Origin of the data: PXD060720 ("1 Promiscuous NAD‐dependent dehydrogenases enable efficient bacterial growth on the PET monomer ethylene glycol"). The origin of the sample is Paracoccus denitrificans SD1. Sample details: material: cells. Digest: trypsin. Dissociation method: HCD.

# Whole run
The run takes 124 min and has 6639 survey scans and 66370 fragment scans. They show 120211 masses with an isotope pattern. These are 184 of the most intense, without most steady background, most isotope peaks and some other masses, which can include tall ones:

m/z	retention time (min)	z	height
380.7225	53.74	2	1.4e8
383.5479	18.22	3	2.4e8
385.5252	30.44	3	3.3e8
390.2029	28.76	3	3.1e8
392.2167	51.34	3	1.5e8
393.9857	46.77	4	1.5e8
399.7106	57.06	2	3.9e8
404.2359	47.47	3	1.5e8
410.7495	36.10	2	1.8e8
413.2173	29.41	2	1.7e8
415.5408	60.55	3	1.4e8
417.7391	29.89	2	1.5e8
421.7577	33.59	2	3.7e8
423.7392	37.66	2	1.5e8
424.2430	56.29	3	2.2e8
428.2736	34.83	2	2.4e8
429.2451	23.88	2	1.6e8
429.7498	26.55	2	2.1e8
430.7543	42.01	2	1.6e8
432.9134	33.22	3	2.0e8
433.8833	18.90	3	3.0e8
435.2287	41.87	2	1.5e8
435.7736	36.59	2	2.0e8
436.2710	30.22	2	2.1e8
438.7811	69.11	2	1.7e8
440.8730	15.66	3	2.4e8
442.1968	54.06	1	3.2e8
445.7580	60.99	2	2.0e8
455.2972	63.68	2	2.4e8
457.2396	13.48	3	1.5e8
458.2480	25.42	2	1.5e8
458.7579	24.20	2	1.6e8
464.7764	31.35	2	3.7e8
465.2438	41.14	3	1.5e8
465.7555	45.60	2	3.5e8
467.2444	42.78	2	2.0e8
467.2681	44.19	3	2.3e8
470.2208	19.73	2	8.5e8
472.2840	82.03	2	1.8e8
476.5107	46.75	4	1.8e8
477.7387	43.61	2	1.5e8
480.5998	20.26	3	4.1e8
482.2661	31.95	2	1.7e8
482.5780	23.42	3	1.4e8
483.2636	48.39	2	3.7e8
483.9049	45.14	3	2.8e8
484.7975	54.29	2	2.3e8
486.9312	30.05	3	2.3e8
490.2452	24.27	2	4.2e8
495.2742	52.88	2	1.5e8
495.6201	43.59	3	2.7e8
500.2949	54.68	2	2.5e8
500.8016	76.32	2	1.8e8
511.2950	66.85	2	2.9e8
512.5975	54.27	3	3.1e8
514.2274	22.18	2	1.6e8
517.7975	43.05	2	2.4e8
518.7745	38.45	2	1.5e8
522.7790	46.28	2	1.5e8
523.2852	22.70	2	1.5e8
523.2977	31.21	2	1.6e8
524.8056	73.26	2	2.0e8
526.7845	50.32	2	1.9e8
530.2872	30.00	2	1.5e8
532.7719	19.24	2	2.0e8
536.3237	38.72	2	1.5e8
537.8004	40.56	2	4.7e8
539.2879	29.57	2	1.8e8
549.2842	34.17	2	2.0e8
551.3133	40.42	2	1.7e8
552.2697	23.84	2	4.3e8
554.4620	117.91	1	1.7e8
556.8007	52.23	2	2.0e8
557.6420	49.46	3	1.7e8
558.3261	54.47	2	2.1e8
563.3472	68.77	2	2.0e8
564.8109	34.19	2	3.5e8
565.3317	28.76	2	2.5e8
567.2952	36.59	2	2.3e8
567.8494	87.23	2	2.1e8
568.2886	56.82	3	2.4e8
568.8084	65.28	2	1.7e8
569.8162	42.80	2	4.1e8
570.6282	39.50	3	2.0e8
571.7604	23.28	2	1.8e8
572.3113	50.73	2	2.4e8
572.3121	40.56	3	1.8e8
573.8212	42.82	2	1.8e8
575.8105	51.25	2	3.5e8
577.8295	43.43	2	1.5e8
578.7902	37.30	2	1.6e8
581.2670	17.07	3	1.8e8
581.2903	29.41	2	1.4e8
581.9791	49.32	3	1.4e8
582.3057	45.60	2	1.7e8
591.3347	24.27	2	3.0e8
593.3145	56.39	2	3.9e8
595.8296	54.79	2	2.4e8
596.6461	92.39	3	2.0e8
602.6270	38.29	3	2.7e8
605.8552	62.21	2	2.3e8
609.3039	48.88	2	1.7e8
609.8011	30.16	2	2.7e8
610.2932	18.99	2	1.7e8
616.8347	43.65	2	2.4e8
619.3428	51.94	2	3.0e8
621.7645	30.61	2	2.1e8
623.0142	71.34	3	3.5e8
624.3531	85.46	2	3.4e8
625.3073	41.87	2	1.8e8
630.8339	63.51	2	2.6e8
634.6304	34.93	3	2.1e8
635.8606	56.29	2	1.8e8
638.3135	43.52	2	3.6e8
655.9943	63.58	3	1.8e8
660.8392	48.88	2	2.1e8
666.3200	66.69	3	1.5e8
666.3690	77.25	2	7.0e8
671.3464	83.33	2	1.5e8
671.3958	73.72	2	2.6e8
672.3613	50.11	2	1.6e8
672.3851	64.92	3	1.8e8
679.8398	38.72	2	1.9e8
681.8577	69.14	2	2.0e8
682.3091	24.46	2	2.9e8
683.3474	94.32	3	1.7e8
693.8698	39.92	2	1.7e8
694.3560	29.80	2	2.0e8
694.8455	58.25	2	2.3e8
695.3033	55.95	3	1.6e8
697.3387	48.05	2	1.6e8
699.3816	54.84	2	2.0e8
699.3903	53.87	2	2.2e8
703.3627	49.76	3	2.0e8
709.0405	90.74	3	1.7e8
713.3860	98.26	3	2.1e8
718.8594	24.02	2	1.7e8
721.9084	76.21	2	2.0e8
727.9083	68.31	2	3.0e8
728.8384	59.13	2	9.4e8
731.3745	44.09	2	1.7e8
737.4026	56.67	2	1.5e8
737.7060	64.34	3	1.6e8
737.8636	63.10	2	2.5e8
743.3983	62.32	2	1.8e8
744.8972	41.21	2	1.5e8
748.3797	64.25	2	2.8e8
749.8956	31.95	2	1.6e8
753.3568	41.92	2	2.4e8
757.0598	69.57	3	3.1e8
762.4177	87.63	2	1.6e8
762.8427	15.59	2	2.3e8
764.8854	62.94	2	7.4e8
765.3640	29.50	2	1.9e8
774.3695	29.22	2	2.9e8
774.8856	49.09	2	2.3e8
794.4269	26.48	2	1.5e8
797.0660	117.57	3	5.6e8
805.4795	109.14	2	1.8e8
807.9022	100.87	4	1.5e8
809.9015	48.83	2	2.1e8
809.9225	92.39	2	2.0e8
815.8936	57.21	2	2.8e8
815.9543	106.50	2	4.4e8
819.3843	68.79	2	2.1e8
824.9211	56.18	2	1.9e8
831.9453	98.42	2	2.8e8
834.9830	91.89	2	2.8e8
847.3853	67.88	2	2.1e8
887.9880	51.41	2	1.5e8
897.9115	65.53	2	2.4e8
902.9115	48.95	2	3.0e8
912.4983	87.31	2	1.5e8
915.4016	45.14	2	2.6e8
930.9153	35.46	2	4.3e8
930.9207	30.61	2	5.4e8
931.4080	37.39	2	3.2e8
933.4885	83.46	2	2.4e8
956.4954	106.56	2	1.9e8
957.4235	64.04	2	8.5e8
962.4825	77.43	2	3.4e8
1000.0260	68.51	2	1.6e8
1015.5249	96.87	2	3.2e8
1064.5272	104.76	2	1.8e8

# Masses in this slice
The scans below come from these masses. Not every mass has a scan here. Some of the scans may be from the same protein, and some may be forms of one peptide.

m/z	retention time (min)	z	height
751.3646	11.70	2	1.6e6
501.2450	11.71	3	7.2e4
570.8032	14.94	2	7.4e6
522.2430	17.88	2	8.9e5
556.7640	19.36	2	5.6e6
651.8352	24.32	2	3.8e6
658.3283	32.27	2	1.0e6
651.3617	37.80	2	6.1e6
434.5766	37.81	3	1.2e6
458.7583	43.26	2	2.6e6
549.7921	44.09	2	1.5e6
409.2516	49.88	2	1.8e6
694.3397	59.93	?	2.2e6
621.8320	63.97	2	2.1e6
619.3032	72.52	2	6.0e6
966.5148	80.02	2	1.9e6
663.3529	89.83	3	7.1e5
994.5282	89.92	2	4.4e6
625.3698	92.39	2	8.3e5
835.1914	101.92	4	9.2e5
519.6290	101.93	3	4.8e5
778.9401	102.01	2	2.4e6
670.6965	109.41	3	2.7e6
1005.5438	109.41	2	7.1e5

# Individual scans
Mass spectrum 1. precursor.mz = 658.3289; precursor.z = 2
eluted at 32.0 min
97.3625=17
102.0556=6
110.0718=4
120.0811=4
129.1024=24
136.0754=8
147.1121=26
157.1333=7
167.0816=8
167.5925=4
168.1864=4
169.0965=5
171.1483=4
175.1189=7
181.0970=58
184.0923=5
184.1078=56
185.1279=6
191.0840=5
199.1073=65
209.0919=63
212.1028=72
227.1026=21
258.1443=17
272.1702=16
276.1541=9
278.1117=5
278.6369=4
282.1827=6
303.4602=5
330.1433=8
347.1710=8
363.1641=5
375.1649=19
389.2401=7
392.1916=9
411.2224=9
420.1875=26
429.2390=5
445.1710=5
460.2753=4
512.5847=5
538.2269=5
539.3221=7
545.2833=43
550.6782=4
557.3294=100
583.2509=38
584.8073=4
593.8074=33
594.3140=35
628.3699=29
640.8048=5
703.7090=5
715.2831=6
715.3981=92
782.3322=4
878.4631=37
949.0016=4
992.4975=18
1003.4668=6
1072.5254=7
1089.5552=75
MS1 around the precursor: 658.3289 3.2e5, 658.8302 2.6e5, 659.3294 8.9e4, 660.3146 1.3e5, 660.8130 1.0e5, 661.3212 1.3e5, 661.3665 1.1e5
What each peak is: {"y1+": 147.1121, "y2+": 276.1541, "y3+": 389.2401, "y4+": 460.2753, "y5+": 557.3294, "y6+": 628.3699, "y7+": 715.3981, "y8+": 878.4631, "y9+": 992.4975, "y10+": 1089.5552, "y10++": 545.2833, "y11++": 593.8074, "b2+": 227.1026, "y1-H2O+": 129.1024, "y2-H2O+": 258.1443, "y5-H2O+": 539.3221, "y10-NH3+": 1072.5254, "y11-H2O++": 584.8073, "b2-H2O+": 209.0919, "b4-H2O+": 420.1875, "b5-H2O+": 583.2509, "a1+": 102.0556, "a2+": 199.1073, "internal AL-CO": 157.1333, "internal AP": 169.0965, "internal PN-CO": 184.1078, "internal AL": 185.1279, "internal PN": 212.1028, "internal NY": 278.1117, "internal PAL": 282.1827, "internal PNY": 375.1649, "internal PALE": 411.2224, "immonium Y": 136.0754, "y11++ isotope": 594.3140}
Likeliest peptide: EPPNYSAPALEK
Confidence: very high
From: Regulatory protein, IclR (Pden_0188, A1AYG0)

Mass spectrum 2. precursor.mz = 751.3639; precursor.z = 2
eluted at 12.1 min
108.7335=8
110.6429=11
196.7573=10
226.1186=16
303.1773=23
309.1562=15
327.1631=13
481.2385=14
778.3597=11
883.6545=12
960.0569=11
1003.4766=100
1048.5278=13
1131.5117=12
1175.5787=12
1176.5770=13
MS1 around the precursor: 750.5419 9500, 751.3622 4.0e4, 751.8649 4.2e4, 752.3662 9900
What each peak is: {"y2+": 303.1773, "y7+": 778.3597, "y10+": 1003.4766, "y12+": 1175.5787, "b3+": 327.1631, "b3-H2O+": 309.1562, "b5-H2O+": 481.2385, "internal PQ": 226.1186, "y12+ isotope": 1176.5770}
Likeliest peptide: TPQTAPGATTASDQR
Confidence: high
From: D-galactarate dehydratase (Pden_2255, A1B4A3)

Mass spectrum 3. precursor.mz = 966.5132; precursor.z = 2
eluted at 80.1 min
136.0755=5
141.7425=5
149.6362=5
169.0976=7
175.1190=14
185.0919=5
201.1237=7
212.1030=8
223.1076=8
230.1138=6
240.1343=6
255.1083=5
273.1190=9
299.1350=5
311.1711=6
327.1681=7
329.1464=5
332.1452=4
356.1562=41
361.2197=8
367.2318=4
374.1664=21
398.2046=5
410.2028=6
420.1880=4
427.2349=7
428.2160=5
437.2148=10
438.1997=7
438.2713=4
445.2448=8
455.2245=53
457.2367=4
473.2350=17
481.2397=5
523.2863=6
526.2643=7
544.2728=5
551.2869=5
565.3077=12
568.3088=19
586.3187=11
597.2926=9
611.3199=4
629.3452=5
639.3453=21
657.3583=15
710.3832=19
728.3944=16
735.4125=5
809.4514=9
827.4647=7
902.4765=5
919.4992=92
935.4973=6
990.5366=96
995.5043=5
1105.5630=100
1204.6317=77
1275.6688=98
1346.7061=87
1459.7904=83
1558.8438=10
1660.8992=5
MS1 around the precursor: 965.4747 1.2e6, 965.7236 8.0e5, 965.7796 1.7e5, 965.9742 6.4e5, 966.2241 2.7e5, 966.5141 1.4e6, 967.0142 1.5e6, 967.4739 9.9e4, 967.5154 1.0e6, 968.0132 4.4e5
What each peak is: {"y1+": 175.1190, "y3+": 361.2197, "y5+": 565.3077, "y7+": 735.4125, "y9+": 919.4992, "y10+": 990.5366, "y11+": 1105.5630, "y12+": 1204.6317, "y13+": 1275.6688, "y14+": 1346.7061, "y15+": 1459.7904, "b3+": 273.1190, "b4+": 374.1664, "b5+": 473.2350, "b6+": 586.3187, "b7+": 657.3583, "b8+": 728.3944, "b9+": 827.4647, "y9-NH3+": 902.4765, "b3-H2O+": 255.1083, "b4-H2O+": 356.1562, "b5-H2O+": 455.2245, "b6-H2O+": 568.3088, "b7-H2O+": 639.3453, "b8-H2O+": 710.3832, "b9-H2O+": 809.4514, "internal AP": 169.0976, "internal PS": 185.0919, "internal TV": 201.1237, "internal QT-H2O": 212.1030, "internal QT": 230.1138}
Likeliest peptide: GSQTVLAAVDAPSGLGFSVR
Confidence: very high
From: Regulatory protein, IclR (Pden_0188, A1AYG0)

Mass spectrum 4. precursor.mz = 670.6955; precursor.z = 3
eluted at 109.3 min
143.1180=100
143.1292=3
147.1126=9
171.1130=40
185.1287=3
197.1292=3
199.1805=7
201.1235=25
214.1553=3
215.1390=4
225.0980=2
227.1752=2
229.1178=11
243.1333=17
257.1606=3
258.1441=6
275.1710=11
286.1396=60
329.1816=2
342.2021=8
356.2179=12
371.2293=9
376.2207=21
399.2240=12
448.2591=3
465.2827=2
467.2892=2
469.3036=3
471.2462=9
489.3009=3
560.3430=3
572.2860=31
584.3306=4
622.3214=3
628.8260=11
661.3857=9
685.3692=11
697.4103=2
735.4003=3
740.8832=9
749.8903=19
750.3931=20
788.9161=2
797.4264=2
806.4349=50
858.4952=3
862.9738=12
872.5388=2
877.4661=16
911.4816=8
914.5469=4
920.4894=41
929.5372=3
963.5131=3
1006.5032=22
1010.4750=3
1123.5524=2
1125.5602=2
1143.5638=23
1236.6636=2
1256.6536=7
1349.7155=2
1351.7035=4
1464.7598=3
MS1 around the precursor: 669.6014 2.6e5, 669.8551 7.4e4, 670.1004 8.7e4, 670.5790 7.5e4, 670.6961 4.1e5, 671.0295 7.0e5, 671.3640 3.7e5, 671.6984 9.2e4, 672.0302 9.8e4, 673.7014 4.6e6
What each peak is: {"y1+": 147.1126, "y2+": 275.1710, "y3+": 376.2207, "y4+": 489.3009, "y5+": 560.3430, "y6+": 661.3857, "y8+": 877.4661, "y9+": 1006.5032, "y10+": 1143.5638, "y10++": 572.2860, "y11+": 1256.6536, "y11++": 628.8260, "y12++": 685.3692, "y13++": 749.8903, "y14++": 806.4349, "y15++": 862.9738, "y16++": 920.4894, "b2+": 171.1130, "b3+": 286.1396, "b4+": 399.2240, "y2-H2O+": 257.1606, "y10-H2O+": 1125.5602, "y13-H2O++": 740.8832, "y14-H2O++": 797.4264, "y16-H2O++": 911.4816, "a2+": 143.1180, "a3+": 258.1441, "a4+": 371.2293, "internal AL": 185.1287, "internal LT-H2O": 197.1292, "internal IL-CO": 199.1805, "internal LD-CO": 201.1235, "internal LT": 215.1390, "internal IL": 227.1752, "internal LD": 229.1178, "internal LE": 243.1333, "internal LDI": 342.2021, "internal ILE": 356.2179, "internal ILEL": 469.3036, "internal DILE": 471.2462, "y13++ isotope": 750.3931}
Likeliest peptide: GLDILELLHESETALTQK
Confidence: very high
From: Regulatory protein, IclR (Pden_0188, A1AYG0)

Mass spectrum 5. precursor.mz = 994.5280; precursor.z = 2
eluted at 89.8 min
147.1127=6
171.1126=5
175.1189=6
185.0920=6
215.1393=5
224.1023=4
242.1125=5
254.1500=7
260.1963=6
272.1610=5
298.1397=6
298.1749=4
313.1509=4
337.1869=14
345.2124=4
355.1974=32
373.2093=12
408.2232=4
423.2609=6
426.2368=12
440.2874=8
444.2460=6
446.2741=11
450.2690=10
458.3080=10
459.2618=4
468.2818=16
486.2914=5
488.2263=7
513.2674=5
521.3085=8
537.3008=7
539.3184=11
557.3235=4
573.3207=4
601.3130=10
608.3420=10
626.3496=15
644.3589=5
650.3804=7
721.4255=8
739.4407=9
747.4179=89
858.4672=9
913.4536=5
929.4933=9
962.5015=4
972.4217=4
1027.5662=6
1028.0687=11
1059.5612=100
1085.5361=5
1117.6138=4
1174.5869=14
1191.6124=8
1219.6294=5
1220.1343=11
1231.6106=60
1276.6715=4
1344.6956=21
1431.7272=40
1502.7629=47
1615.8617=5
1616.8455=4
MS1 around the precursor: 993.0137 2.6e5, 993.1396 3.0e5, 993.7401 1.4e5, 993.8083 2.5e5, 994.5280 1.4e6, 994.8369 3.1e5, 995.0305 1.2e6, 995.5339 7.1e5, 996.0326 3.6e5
What each peak is: {"y1+": 147.1127, "y2+": 260.1963, "y3+": 446.2741, "y6+": 747.4179, "y8+": 962.5015, "y9+": 1059.5612, "y10+": 1174.5869, "y11+": 1231.6106, "y12+": 1344.6956, "y13+": 1431.7272, "y14+": 1502.7629, "b2+": 171.1126, "b3+": 272.1610, "b4+": 373.2093, "b5+": 486.2914, "b6+": 557.3235, "b7+": 644.3589, "b10+": 929.4933, "b3-H2O+": 254.1500, "b4-H2O+": 355.1974, "b5-H2O+": 468.2818, "b6-H2O+": 539.3184, "b7-H2O+": 626.3496, "b8-H2O+": 739.4407, "a4+": 345.2124, "internal PS": 185.0920, "internal TI": 215.1393, "internal PSQ": 313.1509, "internal PGFW": 488.2263, "internal PGFWI": 601.3130}
Likeliest peptide: LGTTIASLGDPSQPGFWIK
Confidence: very high
From: D-galactarate dehydratase (Pden_2255, A1B4A3)

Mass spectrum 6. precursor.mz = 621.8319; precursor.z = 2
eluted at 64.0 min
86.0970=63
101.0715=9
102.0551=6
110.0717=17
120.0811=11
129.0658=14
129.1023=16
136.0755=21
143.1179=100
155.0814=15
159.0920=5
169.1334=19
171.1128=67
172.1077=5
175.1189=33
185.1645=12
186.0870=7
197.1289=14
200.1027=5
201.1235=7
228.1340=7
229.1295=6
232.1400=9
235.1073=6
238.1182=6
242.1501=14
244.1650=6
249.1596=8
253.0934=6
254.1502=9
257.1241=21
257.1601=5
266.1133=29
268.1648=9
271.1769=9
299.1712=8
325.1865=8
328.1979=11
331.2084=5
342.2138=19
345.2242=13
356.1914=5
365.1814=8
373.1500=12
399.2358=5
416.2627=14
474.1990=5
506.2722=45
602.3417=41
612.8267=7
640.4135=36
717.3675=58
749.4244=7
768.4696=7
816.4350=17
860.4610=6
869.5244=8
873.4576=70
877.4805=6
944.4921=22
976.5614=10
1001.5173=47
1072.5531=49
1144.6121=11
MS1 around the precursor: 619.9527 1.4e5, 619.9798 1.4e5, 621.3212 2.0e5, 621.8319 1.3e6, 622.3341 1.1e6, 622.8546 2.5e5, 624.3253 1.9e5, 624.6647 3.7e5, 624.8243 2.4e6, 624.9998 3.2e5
What each peak is: {"y1+": 175.1189, "y3+": 345.2242, "y4+": 416.2627, "y5+": 602.3417, "y6+": 717.3675, "y7+": 816.4350, "y8+": 873.4576, "y9+": 944.4921, "y10+": 1001.5173, "y11+": 1072.5531, "b2+": 171.1128, "b3+": 242.1501, "b4+": 299.1712, "y2-NH3+": 271.1769, "y3-NH3+": 328.1979, "y4-NH3+": 399.2358, "a2+": 143.1179, "precursor-H2O++": 612.8267, "internal AG-CO": 101.0715, "internal AG": 129.0658, "internal GAG": 186.0870, "internal AGA": 200.1027, "internal AGV": 228.1340, "internal AGAG": 257.1241, "internal DWA": 373.1500, "immonium L/I": 86.0970, "immonium W": 159.0920}
Likeliest peptide: GIAGAGVDWAGLR
Confidence: very high
From: DNA-3-methyladenine glycosylase II (Pden_3945, A1B917)

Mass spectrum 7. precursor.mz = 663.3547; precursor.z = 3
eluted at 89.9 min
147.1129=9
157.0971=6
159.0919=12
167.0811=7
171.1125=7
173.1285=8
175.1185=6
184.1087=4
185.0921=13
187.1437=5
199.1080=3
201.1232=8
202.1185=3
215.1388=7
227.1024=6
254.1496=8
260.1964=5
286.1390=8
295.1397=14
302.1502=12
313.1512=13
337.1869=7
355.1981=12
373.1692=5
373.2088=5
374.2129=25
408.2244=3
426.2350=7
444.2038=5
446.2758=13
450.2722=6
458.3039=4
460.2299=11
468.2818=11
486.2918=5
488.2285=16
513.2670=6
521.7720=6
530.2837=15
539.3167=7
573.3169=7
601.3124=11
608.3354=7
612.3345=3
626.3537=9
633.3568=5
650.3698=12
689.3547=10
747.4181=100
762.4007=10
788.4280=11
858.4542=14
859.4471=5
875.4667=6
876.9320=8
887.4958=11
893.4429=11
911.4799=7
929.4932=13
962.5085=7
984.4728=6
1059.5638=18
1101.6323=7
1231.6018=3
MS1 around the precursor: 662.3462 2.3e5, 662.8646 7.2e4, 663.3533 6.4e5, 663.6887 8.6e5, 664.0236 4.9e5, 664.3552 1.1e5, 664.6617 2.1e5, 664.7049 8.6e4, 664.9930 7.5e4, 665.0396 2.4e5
The same neutral mass as scan 5, at another charge and at about the same time. The peaks in common include that scan's b10+, y1+, y2+, y3+, y6+, y8+, y9+ and y11+.
What each peak is: {"y1+": 147.1129, "y2+": 260.1964, "y3+": 446.2758, "y5+": 650.3698, "y6+": 747.4181, "y6++": 374.2129, "y8+": 962.5085, "y9+": 1059.5638, "y9++": 530.2837, "y11+": 1231.6018, "b2+": 171.1125, "b4+": 373.2088, "b5+": 486.2918, "b10+": 929.4932, "y7-NH3+": 858.4542, "y9-NH3++": 521.7720, "b3-H2O+": 254.1496, "b4-H2O+": 355.1981, "b5-H2O+": 468.2818, "b6-H2O+": 539.3167, "b7-H2O+": 626.3537, "b10-H2O+": 911.4799, "internal PS-CO": 157.0971, "internal PS-H2O": 167.0811, "internal SL-CO": 173.1285, "internal PS": 185.0921, "internal TI-CO": 187.1437, "internal SL": 201.1232, "internal TI": 215.1388, "internal LGD": 286.1390, "internal PSQ-H2O": 295.1397, "internal PGF": 302.1502, "internal PSQ": 313.1512, "internal SLGD": 373.1692, "internal PGFW": 488.2285, "internal PGFWI": 601.3124, "immonium W": 159.0919}
Likeliest peptide: LGTTIASLGDPSQPGFWIK
Confidence: very high
From: D-galactarate dehydratase (Pden_2255, A1B4A3)
Another precursor seems to contribute: AAGAEIVGAEDLMETIQSGK (3+, m/z 664.00): b6+ 513.2670, b7+ 612.3345, y6+ 633.3568, y7+ 762.4007, y8+ 893.4429

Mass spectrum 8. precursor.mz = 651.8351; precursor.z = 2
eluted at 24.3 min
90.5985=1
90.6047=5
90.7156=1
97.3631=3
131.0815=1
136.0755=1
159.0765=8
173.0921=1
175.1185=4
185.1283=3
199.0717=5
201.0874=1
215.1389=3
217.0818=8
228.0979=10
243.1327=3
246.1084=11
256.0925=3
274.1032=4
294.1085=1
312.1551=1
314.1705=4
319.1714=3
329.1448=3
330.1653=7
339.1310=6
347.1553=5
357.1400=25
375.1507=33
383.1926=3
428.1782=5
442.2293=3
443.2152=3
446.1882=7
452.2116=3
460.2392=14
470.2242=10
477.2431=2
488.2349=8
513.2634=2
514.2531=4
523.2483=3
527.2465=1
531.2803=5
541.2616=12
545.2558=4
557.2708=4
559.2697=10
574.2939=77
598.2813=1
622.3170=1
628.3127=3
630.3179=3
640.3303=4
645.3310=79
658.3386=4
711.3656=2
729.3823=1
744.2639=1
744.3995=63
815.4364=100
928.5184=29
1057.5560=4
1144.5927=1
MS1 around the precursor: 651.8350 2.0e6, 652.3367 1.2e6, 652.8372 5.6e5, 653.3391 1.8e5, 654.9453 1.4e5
What each peak is: {"y1+": 175.1185, "y3+": 319.1714, "y5+": 477.2431, "y6+": 574.2939, "y7+": 645.3310, "y8+": 744.3995, "y9+": 815.4364, "y10+": 928.5184, "y11+": 1057.5560, "y12+": 1144.5927, "b2+": 159.0765, "b3+": 246.1084, "b4+": 375.1507, "b5+": 488.2349, "b6+": 559.2697, "b7+": 658.3386, "b8+": 729.3823, "y6-NH3+": 557.2708, "y7-NH3+": 628.3127, "b3-H2O+": 228.0979, "b4-H2O+": 357.1400, "b5-H2O+": 470.2242, "b6-H2O+": 541.2616, "b7-H2O+": 640.3303, "b8-H2O+": 711.3656, "a2+": 131.0815, "a4+": 347.1553, "a5+": 460.2392, "a6+": 531.2803, "internal IA": 185.1283, "internal SE-H2O": 199.0717, "internal EI-CO": 215.1389, "internal SE": 217.0818, "internal EI": 243.1327, "internal GSE-H2O": 256.0925, "internal GSE": 274.1032, "internal SEI-H2O": 312.1551, "internal EIA": 314.1705, "internal SEI": 330.1653}
Likeliest peptide: TGSEIAVAPSASGR
Confidence: very high
From: Regulatory protein, IclR (Pden_0188, A1AYG0)

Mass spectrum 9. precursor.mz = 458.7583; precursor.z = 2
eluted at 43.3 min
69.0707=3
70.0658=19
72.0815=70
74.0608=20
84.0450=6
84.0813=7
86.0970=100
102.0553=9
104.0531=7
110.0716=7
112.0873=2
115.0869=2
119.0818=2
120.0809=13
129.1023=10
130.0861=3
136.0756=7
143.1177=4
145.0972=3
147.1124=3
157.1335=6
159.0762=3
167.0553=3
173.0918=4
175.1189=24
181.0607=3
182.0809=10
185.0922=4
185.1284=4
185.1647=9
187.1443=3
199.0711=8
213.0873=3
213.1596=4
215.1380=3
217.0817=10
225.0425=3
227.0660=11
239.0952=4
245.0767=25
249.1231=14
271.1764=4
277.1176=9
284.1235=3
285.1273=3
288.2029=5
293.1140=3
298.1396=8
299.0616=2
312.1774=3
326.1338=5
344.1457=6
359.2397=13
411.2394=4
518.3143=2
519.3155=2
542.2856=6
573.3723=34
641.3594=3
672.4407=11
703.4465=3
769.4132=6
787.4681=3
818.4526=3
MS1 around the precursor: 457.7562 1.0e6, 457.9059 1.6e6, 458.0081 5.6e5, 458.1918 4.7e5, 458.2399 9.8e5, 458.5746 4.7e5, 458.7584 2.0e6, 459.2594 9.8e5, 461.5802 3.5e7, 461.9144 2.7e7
What each peak is: {"y1+": 175.1189, "y2+": 288.2029, "y3+": 359.2397, "y5+": 573.3723, "y6+": 672.4407, "y7+": 787.4681, "b2+": 245.0767, "b3+": 344.1457, "y2-NH3+": 271.1764, "b2-H2O+": 227.0660, "b3-H2O+": 326.1338, "a1+": 102.0553, "a2+": 217.0817, "internal TA-CO": 145.0972, "internal AL-CO": 157.1335, "internal TA": 173.0918, "internal AL": 185.1284, "internal VI-CO": 185.1647, "internal IT-CO": 187.1443, "internal VI": 213.1596, "internal IT": 215.1380, "immonium V": 72.0815, "immonium T": 74.0608, "immonium E-H2O": 84.0450, "immonium L/I": 86.0970, "immonium R-NH3": 112.0873}
Likeliest peptide: EDVITALR
Confidence: very high
From: Regulatory protein, IclR (Pden_0188, A1AYG0)

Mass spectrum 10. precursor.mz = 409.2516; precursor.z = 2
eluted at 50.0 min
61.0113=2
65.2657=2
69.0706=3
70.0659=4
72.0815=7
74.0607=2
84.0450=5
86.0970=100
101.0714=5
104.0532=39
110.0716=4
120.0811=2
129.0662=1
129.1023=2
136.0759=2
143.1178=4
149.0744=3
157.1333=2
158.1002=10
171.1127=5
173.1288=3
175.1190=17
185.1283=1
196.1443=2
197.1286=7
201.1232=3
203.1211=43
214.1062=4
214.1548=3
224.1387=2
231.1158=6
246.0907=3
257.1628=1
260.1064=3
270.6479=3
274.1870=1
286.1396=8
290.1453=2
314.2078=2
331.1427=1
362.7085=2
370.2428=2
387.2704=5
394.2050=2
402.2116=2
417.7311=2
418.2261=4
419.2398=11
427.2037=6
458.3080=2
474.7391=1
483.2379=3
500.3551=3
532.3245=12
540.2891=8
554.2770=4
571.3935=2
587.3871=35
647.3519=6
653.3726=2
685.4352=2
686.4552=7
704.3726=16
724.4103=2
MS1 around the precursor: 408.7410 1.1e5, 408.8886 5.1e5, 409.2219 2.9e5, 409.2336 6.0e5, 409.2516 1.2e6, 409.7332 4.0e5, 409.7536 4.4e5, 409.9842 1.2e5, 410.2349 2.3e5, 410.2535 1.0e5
What each peak is: {"y1+": 175.1190, "y2+": 274.1870, "y3+": 387.2704, "y4+": 500.3551, "y5+": 587.3871, "y6+": 686.4552, "b2+": 231.1158, "y2-NH3+": 257.1628, "y3-NH3+": 370.2428, "a2+": 203.1211, "internal SI-CO": 173.1288, "internal SI": 201.1232, "internal SIL": 314.2078, "immonium V": 72.0815, "immonium L/I": 86.0970, "immonium M": 104.0532}
Likeliest peptide: MVSILVR
Confidence: very high
From: Regulatory protein, IclR (Pden_0188, A1AYG0)
Another precursor seems to contribute: IGDLPFR (2+, m/z 409.23): b2+ 171.1127, b3+ 286.1396, y3+ 419.2398, y4+ 532.3245, y5+ 647.3519, y6+ 704.3726

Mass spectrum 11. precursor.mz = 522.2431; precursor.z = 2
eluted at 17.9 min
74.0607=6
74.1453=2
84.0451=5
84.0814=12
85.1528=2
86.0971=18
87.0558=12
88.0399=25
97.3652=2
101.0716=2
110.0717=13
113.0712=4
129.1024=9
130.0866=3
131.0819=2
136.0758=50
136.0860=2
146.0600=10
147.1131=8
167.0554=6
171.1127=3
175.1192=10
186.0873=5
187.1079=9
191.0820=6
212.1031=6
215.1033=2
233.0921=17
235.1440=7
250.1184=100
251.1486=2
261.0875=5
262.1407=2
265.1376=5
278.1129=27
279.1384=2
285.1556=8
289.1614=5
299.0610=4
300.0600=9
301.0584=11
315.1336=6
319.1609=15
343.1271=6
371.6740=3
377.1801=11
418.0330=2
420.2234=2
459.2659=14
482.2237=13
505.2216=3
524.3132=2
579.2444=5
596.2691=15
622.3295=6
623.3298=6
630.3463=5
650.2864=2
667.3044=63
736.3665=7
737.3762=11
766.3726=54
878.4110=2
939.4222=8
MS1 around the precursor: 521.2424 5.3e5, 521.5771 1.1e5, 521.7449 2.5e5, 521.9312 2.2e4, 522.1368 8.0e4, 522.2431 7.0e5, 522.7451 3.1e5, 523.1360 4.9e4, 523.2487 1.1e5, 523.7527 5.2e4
What each peak is: {"y1+": 147.1131, "y2+": 262.1407, "y3+": 319.1609, "y4+": 482.2237, "y5+": 596.2691, "y6+": 667.3044, "y7+": 766.3726, "b2+": 278.1129, "b3+": 377.1801, "y1-H2O+": 129.1024, "y1-NH3+": 130.0866, "y5-NH3+": 579.2444, "b2-NH3+": 261.0875, "a1+": 87.0558, "a2+": 250.1184, "internal VA": 171.1127, "internal AN": 186.0873, "internal VAN": 285.1556, "immonium K-NH3": 84.0814, "immonium D": 88.0399, "immonium Y": 136.0758}
Likeliest peptide: NYVANYGDK
Confidence: very high
From: Regulatory protein, IclR (Pden_0188, A1AYG0)

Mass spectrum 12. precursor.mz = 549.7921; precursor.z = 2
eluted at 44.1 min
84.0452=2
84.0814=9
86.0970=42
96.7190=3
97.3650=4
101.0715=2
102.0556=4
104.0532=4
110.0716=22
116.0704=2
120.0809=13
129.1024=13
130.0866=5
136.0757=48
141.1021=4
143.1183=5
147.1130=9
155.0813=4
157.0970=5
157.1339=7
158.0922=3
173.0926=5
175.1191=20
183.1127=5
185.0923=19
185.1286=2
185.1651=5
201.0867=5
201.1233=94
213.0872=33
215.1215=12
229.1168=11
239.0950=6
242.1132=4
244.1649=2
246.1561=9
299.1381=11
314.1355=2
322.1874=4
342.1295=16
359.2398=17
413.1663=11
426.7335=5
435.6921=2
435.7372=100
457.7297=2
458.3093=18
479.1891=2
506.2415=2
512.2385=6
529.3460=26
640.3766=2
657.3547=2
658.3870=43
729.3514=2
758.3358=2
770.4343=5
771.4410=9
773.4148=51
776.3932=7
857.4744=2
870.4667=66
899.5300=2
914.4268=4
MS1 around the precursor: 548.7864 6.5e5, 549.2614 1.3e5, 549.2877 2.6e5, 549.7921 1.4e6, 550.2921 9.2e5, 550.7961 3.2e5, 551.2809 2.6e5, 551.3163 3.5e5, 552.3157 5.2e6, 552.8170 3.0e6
What each peak is: {"y1+": 175.1191, "y2+": 246.1561, "y3+": 359.2398, "y4+": 458.3093, "y5+": 529.3460, "y6+": 658.3870, "y7+": 773.4148, "y8+": 870.4667, "y8++": 435.7372, "b2+": 229.1168, "y1-NH3+": 158.0922, "y6-H2O+": 640.3766, "y8-H2O++": 426.7335, "a2+": 201.1233, "internal IA-CO": 157.1339, "internal EA-CO": 173.0926, "internal PD-CO": 185.0923, "internal IA": 185.1286, "internal EA": 201.0867, "internal PD": 213.0872, "internal PDE": 342.1295, "internal PDEA": 413.1663, "internal PDEAV": 512.2385, "immonium E-H2O": 84.0452, "immonium L/I": 86.0970, "immonium E": 102.0556}
Likeliest peptide: DLPDEAVIAR
Confidence: very high
From: DNA-3-methyladenine glycosylase II (Pden_3945, A1B917)

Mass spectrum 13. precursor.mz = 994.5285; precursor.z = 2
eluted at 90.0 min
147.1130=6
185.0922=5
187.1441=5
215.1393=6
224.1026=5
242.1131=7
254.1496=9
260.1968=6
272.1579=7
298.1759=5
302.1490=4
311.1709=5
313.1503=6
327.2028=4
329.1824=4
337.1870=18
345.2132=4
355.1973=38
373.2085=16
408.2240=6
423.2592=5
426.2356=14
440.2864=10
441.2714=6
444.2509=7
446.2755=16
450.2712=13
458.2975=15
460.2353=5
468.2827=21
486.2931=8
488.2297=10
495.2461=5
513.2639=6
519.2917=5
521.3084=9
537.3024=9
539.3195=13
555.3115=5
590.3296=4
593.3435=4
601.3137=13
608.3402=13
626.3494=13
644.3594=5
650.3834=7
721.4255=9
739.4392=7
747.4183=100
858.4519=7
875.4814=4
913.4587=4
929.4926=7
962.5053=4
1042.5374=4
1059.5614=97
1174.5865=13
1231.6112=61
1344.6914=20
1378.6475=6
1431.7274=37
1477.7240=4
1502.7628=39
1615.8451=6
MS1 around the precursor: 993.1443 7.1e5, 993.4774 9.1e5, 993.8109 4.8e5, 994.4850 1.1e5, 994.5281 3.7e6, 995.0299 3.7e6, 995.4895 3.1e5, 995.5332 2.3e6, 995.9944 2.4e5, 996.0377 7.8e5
Same neutral mass as scan 7, at another charge and at about the same time. Shared peaks include scan 7's b10+, y1+, y2+, y3+, y6+, y8+, y9+ and y11+.
What each peak is: {"y1+": 147.1130, "y2+": 260.1968, "y3+": 446.2755, "y4+": 593.3435, "y6+": 747.4183, "y7+": 875.4814, "y8+": 962.5053, "y9+": 1059.5614, "y10+": 1174.5865, "y11+": 1231.6112, "y12+": 1344.6914, "y13+": 1431.7274, "y14+": 1502.7628, "y15+": 1615.8451, "b3+": 272.1579, "b4+": 373.2085, "b5+": 486.2931, "b7+": 644.3594, "b10+": 929.4926, "y7-NH3+": 858.4519, "y9-NH3+": 1042.5374, "b3-H2O+": 254.1496, "b4-H2O+": 355.1973, "b5-H2O+": 468.2827, "b6-H2O+": 539.3195, "b7-H2O+": 626.3494, "b8-H2O+": 739.4392, "a4+": 345.2132, "a5+": 458.2975, "internal PS": 185.0922, "internal TI-CO": 187.1441, "internal TI": 215.1393, "internal PGF": 302.1490, "internal PSQ": 313.1503, "internal ASLG": 329.1824, "internal PGFW": 488.2297, "internal PGFWI": 601.3137}
Likeliest peptide: LGTTIASLGDPSQPGFWIK
Confidence: very high
From: D-galactarate dehydratase (Pden_2255, A1B4A3)

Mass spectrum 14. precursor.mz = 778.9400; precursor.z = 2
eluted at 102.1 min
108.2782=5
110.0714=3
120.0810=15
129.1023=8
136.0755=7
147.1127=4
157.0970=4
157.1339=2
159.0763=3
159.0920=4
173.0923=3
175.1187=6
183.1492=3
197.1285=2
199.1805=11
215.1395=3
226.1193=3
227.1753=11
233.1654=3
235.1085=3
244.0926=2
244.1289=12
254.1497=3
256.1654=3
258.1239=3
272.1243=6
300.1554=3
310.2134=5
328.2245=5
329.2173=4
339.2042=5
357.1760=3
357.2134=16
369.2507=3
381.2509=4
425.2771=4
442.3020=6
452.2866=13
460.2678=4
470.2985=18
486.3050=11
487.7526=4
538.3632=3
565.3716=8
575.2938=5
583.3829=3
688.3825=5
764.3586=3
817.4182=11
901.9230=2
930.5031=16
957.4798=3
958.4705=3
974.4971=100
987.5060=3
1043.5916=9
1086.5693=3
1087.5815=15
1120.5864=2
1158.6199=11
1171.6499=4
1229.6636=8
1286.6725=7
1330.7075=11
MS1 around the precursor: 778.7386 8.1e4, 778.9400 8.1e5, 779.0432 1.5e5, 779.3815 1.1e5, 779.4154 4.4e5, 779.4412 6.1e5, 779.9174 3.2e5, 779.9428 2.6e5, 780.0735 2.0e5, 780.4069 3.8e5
What each peak is: {"y1+": 175.1187, "y6+": 764.3586, "y8+": 974.4971, "y8++": 487.7526, "y9+": 1087.5815, "y10+": 1158.6199, "y11+": 1229.6636, "y12+": 1330.7075, "b2+": 227.1753, "b3+": 328.2245, "b5+": 470.2985, "b6+": 583.3829, "y8-NH3+": 957.4798, "b3-H2O+": 310.2134, "b4-H2O+": 381.2509, "b5-H2O+": 452.2866, "b6-H2O+": 565.3716, "a2+": 199.1805, "a5+": 442.3020, "internal TA": 173.0923, "internal LT-H2O": 197.1285, "internal LT": 215.1395, "internal TAA-H2O": 226.1193, "internal TAA": 244.1289, "internal AAI": 256.1654, "internal LTAA": 357.2134}
Likeliest peptide: LLTAAIPIMEELSR
Confidence: very high
From: Regulatory protein, IclR (Pden_0188, A1AYG0)
Another precursor seems to contribute: GTLDQLIELDWVR (2+, m/z 779.41): b2+ 159.0763, y3+ 460.2678, y4+ 575.2938, y5+ 688.3825, y6+ 817.4182, y7+ 930.5031, y8+ 1043.5916, y9+ 1171.6499, y10+ 1286.6725

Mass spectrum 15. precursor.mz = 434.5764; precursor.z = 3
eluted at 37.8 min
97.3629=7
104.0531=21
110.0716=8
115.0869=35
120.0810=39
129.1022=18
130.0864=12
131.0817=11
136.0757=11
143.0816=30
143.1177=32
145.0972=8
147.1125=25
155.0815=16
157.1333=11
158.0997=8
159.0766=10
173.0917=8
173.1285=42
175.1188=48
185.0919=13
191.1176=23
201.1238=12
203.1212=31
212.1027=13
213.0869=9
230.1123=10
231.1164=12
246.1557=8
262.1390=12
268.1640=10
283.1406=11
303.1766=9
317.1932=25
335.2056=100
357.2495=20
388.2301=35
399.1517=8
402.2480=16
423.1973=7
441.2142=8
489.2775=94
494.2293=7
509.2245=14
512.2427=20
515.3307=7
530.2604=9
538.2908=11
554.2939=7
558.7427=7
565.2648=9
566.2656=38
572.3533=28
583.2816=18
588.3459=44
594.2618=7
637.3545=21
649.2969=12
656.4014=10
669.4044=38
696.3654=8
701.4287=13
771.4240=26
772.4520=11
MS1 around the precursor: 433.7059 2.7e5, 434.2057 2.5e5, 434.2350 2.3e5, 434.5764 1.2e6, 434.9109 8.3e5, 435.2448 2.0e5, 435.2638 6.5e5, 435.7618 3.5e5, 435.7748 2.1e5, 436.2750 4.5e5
What each peak is: {"y1+": 175.1188, "y2+": 246.1557, "y3+": 317.1932, "y4+": 388.2301, "y5+": 489.2775, "y6+": 588.3459, "y7+": 701.4287, "b2+": 143.0816, "b3+": 230.1123, "b7+": 530.2604, "b3-H2O+": 212.1027, "b4-H2O+": 283.1406, "b7-H2O+": 512.2427, "b8-H2O+": 583.2816, "b9-H2O+": 696.3654, "a2+": 115.0869}
Likeliest peptide: AASAAGTALVTAAAR
Confidence: very high
From: D-galactarate dehydratase (Pden_2255, A1B4A3)

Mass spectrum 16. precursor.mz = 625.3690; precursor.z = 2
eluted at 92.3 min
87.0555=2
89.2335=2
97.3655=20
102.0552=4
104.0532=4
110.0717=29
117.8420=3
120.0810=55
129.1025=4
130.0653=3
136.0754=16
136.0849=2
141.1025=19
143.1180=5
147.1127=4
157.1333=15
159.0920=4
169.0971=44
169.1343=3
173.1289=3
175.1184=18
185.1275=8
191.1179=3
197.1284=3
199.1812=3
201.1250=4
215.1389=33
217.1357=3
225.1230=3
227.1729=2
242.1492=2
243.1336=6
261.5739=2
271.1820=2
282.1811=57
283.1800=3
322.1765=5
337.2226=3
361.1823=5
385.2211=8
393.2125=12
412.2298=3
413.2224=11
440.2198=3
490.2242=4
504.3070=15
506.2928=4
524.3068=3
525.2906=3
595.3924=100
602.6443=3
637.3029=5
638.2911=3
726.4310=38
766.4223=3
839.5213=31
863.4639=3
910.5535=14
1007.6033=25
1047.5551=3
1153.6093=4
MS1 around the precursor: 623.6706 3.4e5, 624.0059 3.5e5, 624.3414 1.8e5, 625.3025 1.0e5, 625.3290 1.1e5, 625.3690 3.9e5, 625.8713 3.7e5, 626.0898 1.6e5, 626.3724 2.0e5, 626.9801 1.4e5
What each peak is: {"y1+": 175.1184, "y5+": 595.3924, "y6+": 726.4310, "y7+": 839.5213, "y8+": 910.5535, "y9+": 1007.6033, "y9++": 504.3070, "b2+": 243.1336, "b5+": 524.3068, "b2-H2O+": 225.1230, "b3-H2O+": 322.1765, "b4-H2O+": 393.2125, "b5-H2O+": 506.2928, "a1+": 102.0552, "a2+": 215.1389, "internal PA-CO": 141.1025, "internal AL-CO": 157.1333, "internal PA": 169.0971, "internal AL": 185.1275, "internal LPA": 282.1811, "internal PALM": 413.2224, "immonium M": 104.0532}
Likeliest peptide: ELPALMPLPLR
Confidence: very high
From: DNA-3-methyladenine glycosylase II (Pden_3945, A1B917)

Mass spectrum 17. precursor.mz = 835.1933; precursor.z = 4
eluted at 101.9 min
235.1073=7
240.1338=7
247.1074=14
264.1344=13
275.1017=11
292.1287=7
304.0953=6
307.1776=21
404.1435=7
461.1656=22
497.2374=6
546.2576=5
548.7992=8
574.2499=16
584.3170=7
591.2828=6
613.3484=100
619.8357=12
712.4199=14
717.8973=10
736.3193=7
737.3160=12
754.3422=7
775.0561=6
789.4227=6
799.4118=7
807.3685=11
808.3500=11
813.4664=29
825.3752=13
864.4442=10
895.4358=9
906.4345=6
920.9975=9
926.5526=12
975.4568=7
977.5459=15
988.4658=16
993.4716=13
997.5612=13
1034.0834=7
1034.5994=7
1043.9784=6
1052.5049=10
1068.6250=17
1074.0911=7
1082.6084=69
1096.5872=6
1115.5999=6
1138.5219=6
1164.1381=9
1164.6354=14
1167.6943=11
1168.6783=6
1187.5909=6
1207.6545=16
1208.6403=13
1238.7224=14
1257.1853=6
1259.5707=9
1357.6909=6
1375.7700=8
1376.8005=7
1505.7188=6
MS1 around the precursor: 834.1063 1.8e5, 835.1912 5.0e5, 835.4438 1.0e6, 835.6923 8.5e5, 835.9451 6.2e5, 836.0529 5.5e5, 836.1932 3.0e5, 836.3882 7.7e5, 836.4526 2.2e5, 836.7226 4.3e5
What each peak is: {"y5+": 613.3484, "y5++": 307.1776, "y6+": 712.4199, "y7+": 813.4664, "y8+": 926.5526, "y10+": 1068.6250, "y11+": 1167.6943, "y12+": 1238.7224, "y17++": 920.9975, "y18++": 977.5459, "y19++": 1034.0834, "y20++": 1082.6084, "y21++": 1164.1381, "y22++": 1207.6545, "y23++": 1257.1853, "b2+": 292.1287, "b5+": 591.2828, "b6+": 754.3422, "b7+": 825.3752, "y20-NH3++": 1074.0911, "b2-NH3+": 275.1017, "b3-NH3+": 404.1435, "b4-NH3+": 461.1656, "b5-NH3+": 574.2499, "b6-NH3+": 737.3160, "b7-H2O+": 807.3685, "b7-NH3+": 808.3500, "b8-H2O+": 906.4345, "b9-H2O+": 993.4716, "a2+": 264.1344, "internal YA": 235.1073, "y21++ isotope": 1164.6354}
Likeliest peptide: QYEGLYAVSYPILDVNHHAVAALTVPMLPR
Confidence: very high
From: Regulatory protein, IclR (Pden_0188, A1AYG0)

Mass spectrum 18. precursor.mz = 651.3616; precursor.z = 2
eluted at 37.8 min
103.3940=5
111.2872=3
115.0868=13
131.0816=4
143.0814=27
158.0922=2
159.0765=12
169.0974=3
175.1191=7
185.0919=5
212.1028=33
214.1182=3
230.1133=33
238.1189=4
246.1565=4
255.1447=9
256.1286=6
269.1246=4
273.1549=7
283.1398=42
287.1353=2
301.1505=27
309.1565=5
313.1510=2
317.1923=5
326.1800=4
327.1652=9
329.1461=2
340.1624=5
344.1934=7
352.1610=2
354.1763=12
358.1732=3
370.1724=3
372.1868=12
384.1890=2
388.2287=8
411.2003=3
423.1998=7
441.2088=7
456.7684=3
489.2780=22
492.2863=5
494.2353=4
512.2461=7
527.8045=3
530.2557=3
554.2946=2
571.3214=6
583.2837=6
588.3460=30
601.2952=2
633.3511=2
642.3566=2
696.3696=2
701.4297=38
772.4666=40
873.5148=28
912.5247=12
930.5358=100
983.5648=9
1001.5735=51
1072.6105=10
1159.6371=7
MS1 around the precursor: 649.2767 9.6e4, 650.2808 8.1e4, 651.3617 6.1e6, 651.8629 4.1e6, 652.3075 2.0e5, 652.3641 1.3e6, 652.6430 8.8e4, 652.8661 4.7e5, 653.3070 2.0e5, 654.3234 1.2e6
The same neutral mass as scan 15, in a different charge state and at about the same time. The peaks in common include scan 15's b7+, y1+, y2+, y3+, y4+, y5+, y6+ and y7+.
What each peak is: {"y1+": 175.1191, "y2+": 246.1565, "y3+": 317.1923, "y4+": 388.2287, "y5+": 489.2780, "y6+": 588.3460, "y7+": 701.4297, "y8+": 772.4666, "y9+": 873.5148, "y10+": 930.5358, "y11+": 1001.5735, "y12+": 1072.6105, "y13+": 1159.6371, "b2+": 143.0814, "b3+": 230.1133, "b4+": 301.1505, "b5+": 372.1868, "b7+": 530.2557, "b8+": 601.2952, "y1-NH3+": 158.0922, "y6-NH3+": 571.3214, "y10-H2O+": 912.5247, "y10-H2O++": 456.7684, "y11-H2O+": 983.5648, "y11-H2O++": 492.2863, "y12-H2O++": 527.8045, "b3-H2O+": 212.1028, "b4-H2O+": 283.1398, "b5-H2O+": 354.1763, "b6-H2O+": 411.2003, "b7-H2O+": 512.2461, "b8-H2O+": 583.2837, "b9-H2O+": 696.3696, "a2+": 115.0868, "a4+": 273.1549, "a5+": 344.1934, "precursor-H2O++": 642.3566, "internal AS-CO": 131.0816, "internal AS": 159.0765, "internal AAA": 214.1182, "internal SAAG": 287.1353}
Likeliest peptide: AASAAGTALVTAAAR
Confidence: very high
From: D-galactarate dehydratase (Pden_2255, A1B4A3)

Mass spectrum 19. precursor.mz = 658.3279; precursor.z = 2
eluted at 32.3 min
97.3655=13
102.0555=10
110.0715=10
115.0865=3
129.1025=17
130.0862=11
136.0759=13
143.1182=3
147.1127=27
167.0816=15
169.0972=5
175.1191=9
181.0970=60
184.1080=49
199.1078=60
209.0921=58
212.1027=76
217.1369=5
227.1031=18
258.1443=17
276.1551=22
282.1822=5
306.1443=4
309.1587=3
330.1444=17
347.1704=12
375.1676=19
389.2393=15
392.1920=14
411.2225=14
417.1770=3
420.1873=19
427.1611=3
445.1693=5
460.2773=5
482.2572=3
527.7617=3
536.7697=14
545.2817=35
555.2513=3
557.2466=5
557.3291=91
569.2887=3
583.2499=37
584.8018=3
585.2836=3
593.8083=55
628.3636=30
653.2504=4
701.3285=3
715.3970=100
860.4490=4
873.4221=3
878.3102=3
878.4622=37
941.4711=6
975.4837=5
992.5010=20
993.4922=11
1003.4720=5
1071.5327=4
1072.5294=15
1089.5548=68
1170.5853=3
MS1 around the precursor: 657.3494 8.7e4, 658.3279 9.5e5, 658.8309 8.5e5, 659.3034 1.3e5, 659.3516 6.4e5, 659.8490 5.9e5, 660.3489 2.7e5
Same precursor as scan 1 and at about the same time. The peaks in common include that scan's y5+, y6+, y7+, y8+, y9+, y10+, y10++ and y11++.
What each peak is: {"y1+": 147.1127, "y2+": 276.1551, "y3+": 389.2393, "y4+": 460.2773, "y5+": 557.3291, "y6+": 628.3636, "y7+": 715.3970, "y8+": 878.4622, "y9+": 992.5010, "y10+": 1089.5548, "y10++": 545.2817, "y11++": 593.8083, "b2+": 227.1031, "y1-H2O+": 129.1025, "y1-NH3+": 130.0862, "y2-H2O+": 258.1443, "y8-H2O+": 860.4490, "y9-NH3+": 975.4837, "y10-NH3+": 1072.5294, "y10-NH3++": 536.7697, "y11-H2O++": 584.8018, "b2-H2O+": 209.0921, "b3-H2O+": 306.1443, "b4-H2O+": 420.1873, "b5-H2O+": 583.2499, "a1+": 102.0555, "a2+": 199.1078, "internal AP": 169.0972, "internal PN-CO": 184.1080, "internal PN": 212.1027, "internal PAL": 282.1822, "internal PNY": 375.1676, "internal PALE": 411.2225, "immonium Y": 136.0759}
Likeliest peptide: EPPNYSAPALEK
Confidence: very high
From: Regulatory protein, IclR (Pden_0188, A1AYG0)

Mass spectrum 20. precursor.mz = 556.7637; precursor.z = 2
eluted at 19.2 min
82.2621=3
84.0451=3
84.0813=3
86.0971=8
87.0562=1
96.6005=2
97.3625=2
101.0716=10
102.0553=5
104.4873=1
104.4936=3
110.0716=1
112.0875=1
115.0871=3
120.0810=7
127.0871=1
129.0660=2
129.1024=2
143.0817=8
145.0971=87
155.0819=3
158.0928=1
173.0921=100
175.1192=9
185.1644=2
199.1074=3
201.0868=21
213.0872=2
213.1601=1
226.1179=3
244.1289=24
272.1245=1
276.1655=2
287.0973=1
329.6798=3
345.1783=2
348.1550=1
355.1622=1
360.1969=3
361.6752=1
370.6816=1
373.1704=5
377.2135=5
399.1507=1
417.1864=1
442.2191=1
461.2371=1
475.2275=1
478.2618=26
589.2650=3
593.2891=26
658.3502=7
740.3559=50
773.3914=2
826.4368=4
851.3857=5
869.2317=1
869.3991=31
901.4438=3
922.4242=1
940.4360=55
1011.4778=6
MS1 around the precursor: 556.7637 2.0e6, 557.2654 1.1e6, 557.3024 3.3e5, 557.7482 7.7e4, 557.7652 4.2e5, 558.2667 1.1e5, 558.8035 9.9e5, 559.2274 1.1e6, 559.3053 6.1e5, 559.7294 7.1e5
What each peak is: {"y1+": 175.1192, "y2+": 276.1655, "y3+": 377.2135, "y4+": 478.2618, "y5+": 593.2891, "y6+": 740.3559, "y6++": 370.6816, "y7+": 869.3991, "y8+": 940.4360, "y9+": 1011.4778, "b2+": 173.0921, "b3+": 244.1289, "b4+": 373.1704, "y1-NH3+": 158.0928, "y4-NH3+": 461.2371, "y6-H2O++": 361.6752, "y7-H2O+": 851.3857, "y8-H2O+": 922.4242, "b2-H2O+": 155.0819, "b3-H2O+": 226.1179, "b4-H2O+": 355.1622, "a2+": 145.0971, "a4+": 345.1783, "internal AA-CO": 115.0871, "internal AA": 143.0817, "internal AE": 201.0868, "internal AAE": 272.1245, "internal AEF": 348.1550, "immonium E-H2O": 84.0451, "immonium E": 102.0553, "immonium R-NH3": 112.0875, "immonium F": 120.0810}
Likeliest peptide: TAAEFDTTTR
Confidence: very high
From: D-galactarate dehydratase (Pden_2255, A1B4A3)

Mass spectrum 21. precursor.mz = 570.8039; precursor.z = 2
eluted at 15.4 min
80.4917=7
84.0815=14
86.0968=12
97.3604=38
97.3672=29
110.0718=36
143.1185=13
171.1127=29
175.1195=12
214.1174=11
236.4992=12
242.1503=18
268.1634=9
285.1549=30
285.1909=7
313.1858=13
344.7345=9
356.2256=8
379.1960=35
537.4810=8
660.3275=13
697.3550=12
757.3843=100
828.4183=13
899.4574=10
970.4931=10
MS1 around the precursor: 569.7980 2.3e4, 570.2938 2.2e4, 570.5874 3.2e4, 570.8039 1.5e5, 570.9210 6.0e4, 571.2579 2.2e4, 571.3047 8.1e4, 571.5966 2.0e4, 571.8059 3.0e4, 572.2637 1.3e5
What each peak is: {"y1+": 175.1195, "y6+": 660.3275, "y7+": 757.3843, "y7++": 379.1960, "y8+": 828.4183, "y9+": 899.4574, "y10+": 970.4931, "b2+": 171.1127, "b3+": 242.1503, "b4+": 313.1858, "a2+": 143.1185, "a4+": 285.1909, "internal AAA": 214.1174, "internal AAAA": 285.1549}
Likeliest peptide: VAAAAPPTTGER
Confidence: very high
From: D-galactarate dehydratase (Pden_2255, A1B4A3)

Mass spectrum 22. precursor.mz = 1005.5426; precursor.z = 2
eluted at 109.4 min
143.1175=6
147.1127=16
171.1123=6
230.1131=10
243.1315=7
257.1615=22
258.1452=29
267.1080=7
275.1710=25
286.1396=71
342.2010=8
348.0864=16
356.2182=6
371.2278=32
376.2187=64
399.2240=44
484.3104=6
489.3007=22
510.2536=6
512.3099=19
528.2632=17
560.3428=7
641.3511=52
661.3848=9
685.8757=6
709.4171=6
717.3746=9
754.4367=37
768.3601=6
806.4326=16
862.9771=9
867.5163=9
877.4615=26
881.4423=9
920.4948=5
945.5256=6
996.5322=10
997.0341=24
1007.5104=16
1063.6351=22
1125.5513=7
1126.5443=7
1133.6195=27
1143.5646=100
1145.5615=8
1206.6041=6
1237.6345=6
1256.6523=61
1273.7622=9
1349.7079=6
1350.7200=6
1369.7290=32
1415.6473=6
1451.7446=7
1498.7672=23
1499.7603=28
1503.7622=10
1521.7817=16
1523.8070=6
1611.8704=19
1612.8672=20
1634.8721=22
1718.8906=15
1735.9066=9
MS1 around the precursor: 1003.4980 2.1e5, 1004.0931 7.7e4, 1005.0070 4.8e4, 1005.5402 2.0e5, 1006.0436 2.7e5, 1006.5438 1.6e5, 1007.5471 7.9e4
Same neutral mass as scan 4, in a different charge state and at about the same time. Shared peaks include that scan's y5+, y6+, y8+, y10+, y11+, y14++, y15++ and y16++.
What each peak is: {"y1+": 147.1127, "y2+": 275.1710, "y3+": 376.2187, "y4+": 489.3007, "y5+": 560.3428, "y6+": 661.3848, "y8+": 877.4615, "y10+": 1143.5646, "y11+": 1256.6523, "y12+": 1369.7290, "y13+": 1498.7672, "y14+": 1611.8704, "y14++": 806.4326, "y15++": 862.9771, "y16++": 920.4948, "b2+": 171.1123, "b3+": 286.1396, "b4+": 399.2240, "b5+": 512.3099, "b6+": 641.3511, "b7+": 754.4367, "b8+": 867.5163, "b10+": 1133.6195, "b12+": 1349.7079, "b14+": 1521.7817, "b15+": 1634.8721, "b16+": 1735.9066, "y2-H2O+": 257.1615, "y10-H2O+": 1125.5513, "y10-NH3+": 1126.5443, "b14-H2O+": 1503.7622, "a2+": 143.1175, "a3+": 258.1452, "a4+": 371.2278, "a5+": 484.3104, "precursor-H2O++": 996.5322, "precursor-NH3++": 997.0341, "internal TQ": 230.1131, "internal LE": 243.1315, "internal HE": 267.1080, "internal LDI": 342.2010, "internal ILE": 356.2182, "b12+ isotope": 1350.7200, "y13+ isotope": 1499.7603, "y14+ isotope": 1612.8672}
Likeliest peptide: GLDILELLHESETALTQK
Confidence: very high
From: Regulatory protein, IclR (Pden_0188, A1AYG0)

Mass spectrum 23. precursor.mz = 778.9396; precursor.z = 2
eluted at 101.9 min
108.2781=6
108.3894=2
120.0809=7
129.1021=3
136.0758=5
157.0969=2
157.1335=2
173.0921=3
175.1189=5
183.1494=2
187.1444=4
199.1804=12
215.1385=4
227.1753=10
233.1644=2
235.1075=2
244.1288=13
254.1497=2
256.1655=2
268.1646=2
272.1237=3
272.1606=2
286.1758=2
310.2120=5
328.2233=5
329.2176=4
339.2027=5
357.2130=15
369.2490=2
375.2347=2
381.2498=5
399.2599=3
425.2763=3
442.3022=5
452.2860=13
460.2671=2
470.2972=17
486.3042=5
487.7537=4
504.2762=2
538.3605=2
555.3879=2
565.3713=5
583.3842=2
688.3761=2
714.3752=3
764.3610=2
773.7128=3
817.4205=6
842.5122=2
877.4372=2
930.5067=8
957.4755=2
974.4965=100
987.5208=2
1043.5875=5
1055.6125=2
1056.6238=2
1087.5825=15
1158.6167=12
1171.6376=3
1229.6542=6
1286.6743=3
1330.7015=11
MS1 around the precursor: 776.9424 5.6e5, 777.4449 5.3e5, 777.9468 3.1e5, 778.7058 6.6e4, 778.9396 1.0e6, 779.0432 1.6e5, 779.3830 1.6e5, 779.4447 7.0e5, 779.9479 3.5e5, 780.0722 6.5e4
Same precursor as scan 14 and at about the same time. Shared peaks include that scan's y1+, y6+, y8+, y8++, y9+, y10+, y11+ and y12+.
What each peak is: {"y1+": 175.1189, "y3+": 375.2347, "y4+": 504.2762, "y6+": 764.3610, "y7+": 877.4372, "y8+": 974.4965, "y8++": 487.7537, "y9+": 1087.5825, "y10+": 1158.6167, "y11+": 1229.6542, "y12+": 1330.7015, "b2+": 227.1753, "b3+": 328.2233, "b4+": 399.2599, "b5+": 470.2972, "b6+": 583.3842, "y8-NH3+": 957.4755, "b3-H2O+": 310.2120, "b4-H2O+": 381.2498, "b5-H2O+": 452.2860, "b6-H2O+": 565.3713, "a2+": 199.1804, "a5+": 442.3022, "a6+": 555.3879, "internal TA": 173.0921, "internal LT-CO": 187.1444, "internal LT": 215.1385, "internal TAA": 244.1288, "internal AAI": 256.1655, "internal LTA-H2O": 268.1646, "internal LTA": 286.1758, "internal LTAA": 357.2130}
Likeliest peptide: LLTAAIPIMEELSR
Confidence: very high
From: Regulatory protein, IclR (Pden_0188, A1AYG0)
Another precursor seems to contribute: GTLDQLIELDWVR (2+, m/z 779.41): b3+ 272.1606, y3+ 460.2671, y5+ 688.3761, y6+ 817.4205, y7+ 930.5067, y8+ 1043.5875, y10+ 1286.6743

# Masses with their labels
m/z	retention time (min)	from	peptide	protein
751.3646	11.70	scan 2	TPQTAPGATTASDQR	D-galactarate dehydratase (A1B4A3)
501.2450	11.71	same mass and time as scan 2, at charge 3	TPQTAPGATTASDQR	D-galactarate dehydratase (A1B4A3)
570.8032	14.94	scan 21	VAAAAPPTTGER	D-galactarate dehydratase (A1B4A3)
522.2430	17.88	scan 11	NYVANYGDK	Regulatory protein, IclR (A1AYG0)
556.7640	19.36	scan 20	TAAEFDTTTR	D-galactarate dehydratase (A1B4A3)
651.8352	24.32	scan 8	TGSEIAVAPSASGR	Regulatory protein, IclR (A1AYG0)
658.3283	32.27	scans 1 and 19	EPPNYSAPALEK	Regulatory protein, IclR (A1AYG0)
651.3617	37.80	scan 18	AASAAGTALVTAAAR	D-galactarate dehydratase (A1B4A3)
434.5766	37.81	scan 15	AASAAGTALVTAAAR	D-galactarate dehydratase (A1B4A3)
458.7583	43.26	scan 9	EDVITALR	Regulatory protein, IclR (A1AYG0)
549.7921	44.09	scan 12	DLPDEAVIAR	DNA-3-methyladenine glycosylase II (A1B917)
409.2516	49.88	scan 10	MVSILVR	Regulatory protein, IclR (A1AYG0)
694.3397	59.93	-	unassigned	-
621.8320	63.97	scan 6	GIAGAGVDWAGLR	DNA-3-methyladenine glycosylase II (A1B917)
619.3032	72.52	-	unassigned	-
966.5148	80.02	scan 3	GSQTVLAAVDAPSGLGFSVR	Regulatory protein, IclR (A1AYG0)
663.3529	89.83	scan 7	LGTTIASLGDPSQPGFWIK	D-galactarate dehydratase (A1B4A3)
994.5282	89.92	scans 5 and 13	LGTTIASLGDPSQPGFWIK	D-galactarate dehydratase (A1B4A3)
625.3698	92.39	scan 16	ELPALMPLPLR	DNA-3-methyladenine glycosylase II (A1B917)
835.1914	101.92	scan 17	QYEGLYAVSYPILDVNHHAVAALTVPMLPR	Regulatory protein, IclR (A1AYG0)
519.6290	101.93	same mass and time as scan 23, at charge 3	LLTAAIPIMEELSR	Regulatory protein, IclR (A1AYG0)
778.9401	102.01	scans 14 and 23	LLTAAIPIMEELSR	Regulatory protein, IclR (A1AYG0)
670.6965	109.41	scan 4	GLDILELLHESETALTQK	Regulatory protein, IclR (A1AYG0)
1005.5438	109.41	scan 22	GLDILELLHESETALTQK	Regulatory protein, IclR (A1AYG0)

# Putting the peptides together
- Scans 1, 3, 4, 8, 9, 10, 11, 14, 17, 19, 22 and 23: 9 peptides of Regulatory protein, IclR (Pden_0188, A1AYG0). These scans cover residues 24-53, 69-75, 77-85, 105-118, 132-165, 214-243 and 253-260 of its 271 residues.
- Scans 2, 5, 7, 13, 15, 18, 20 and 21: 5 peptides of D-galactarate dehydratase (Pden_2255, A1B4A3). These scans cover residues 26-55, 62-71, 75-86 and 88-106 of its 167 residues.
- Scans 6, 12 and 16: 3 peptides of DNA-3-methyladenine glycosylase II (Pden_3945, A1B917). These scans cover residues 27-37 and 101-123 of its 207 residues.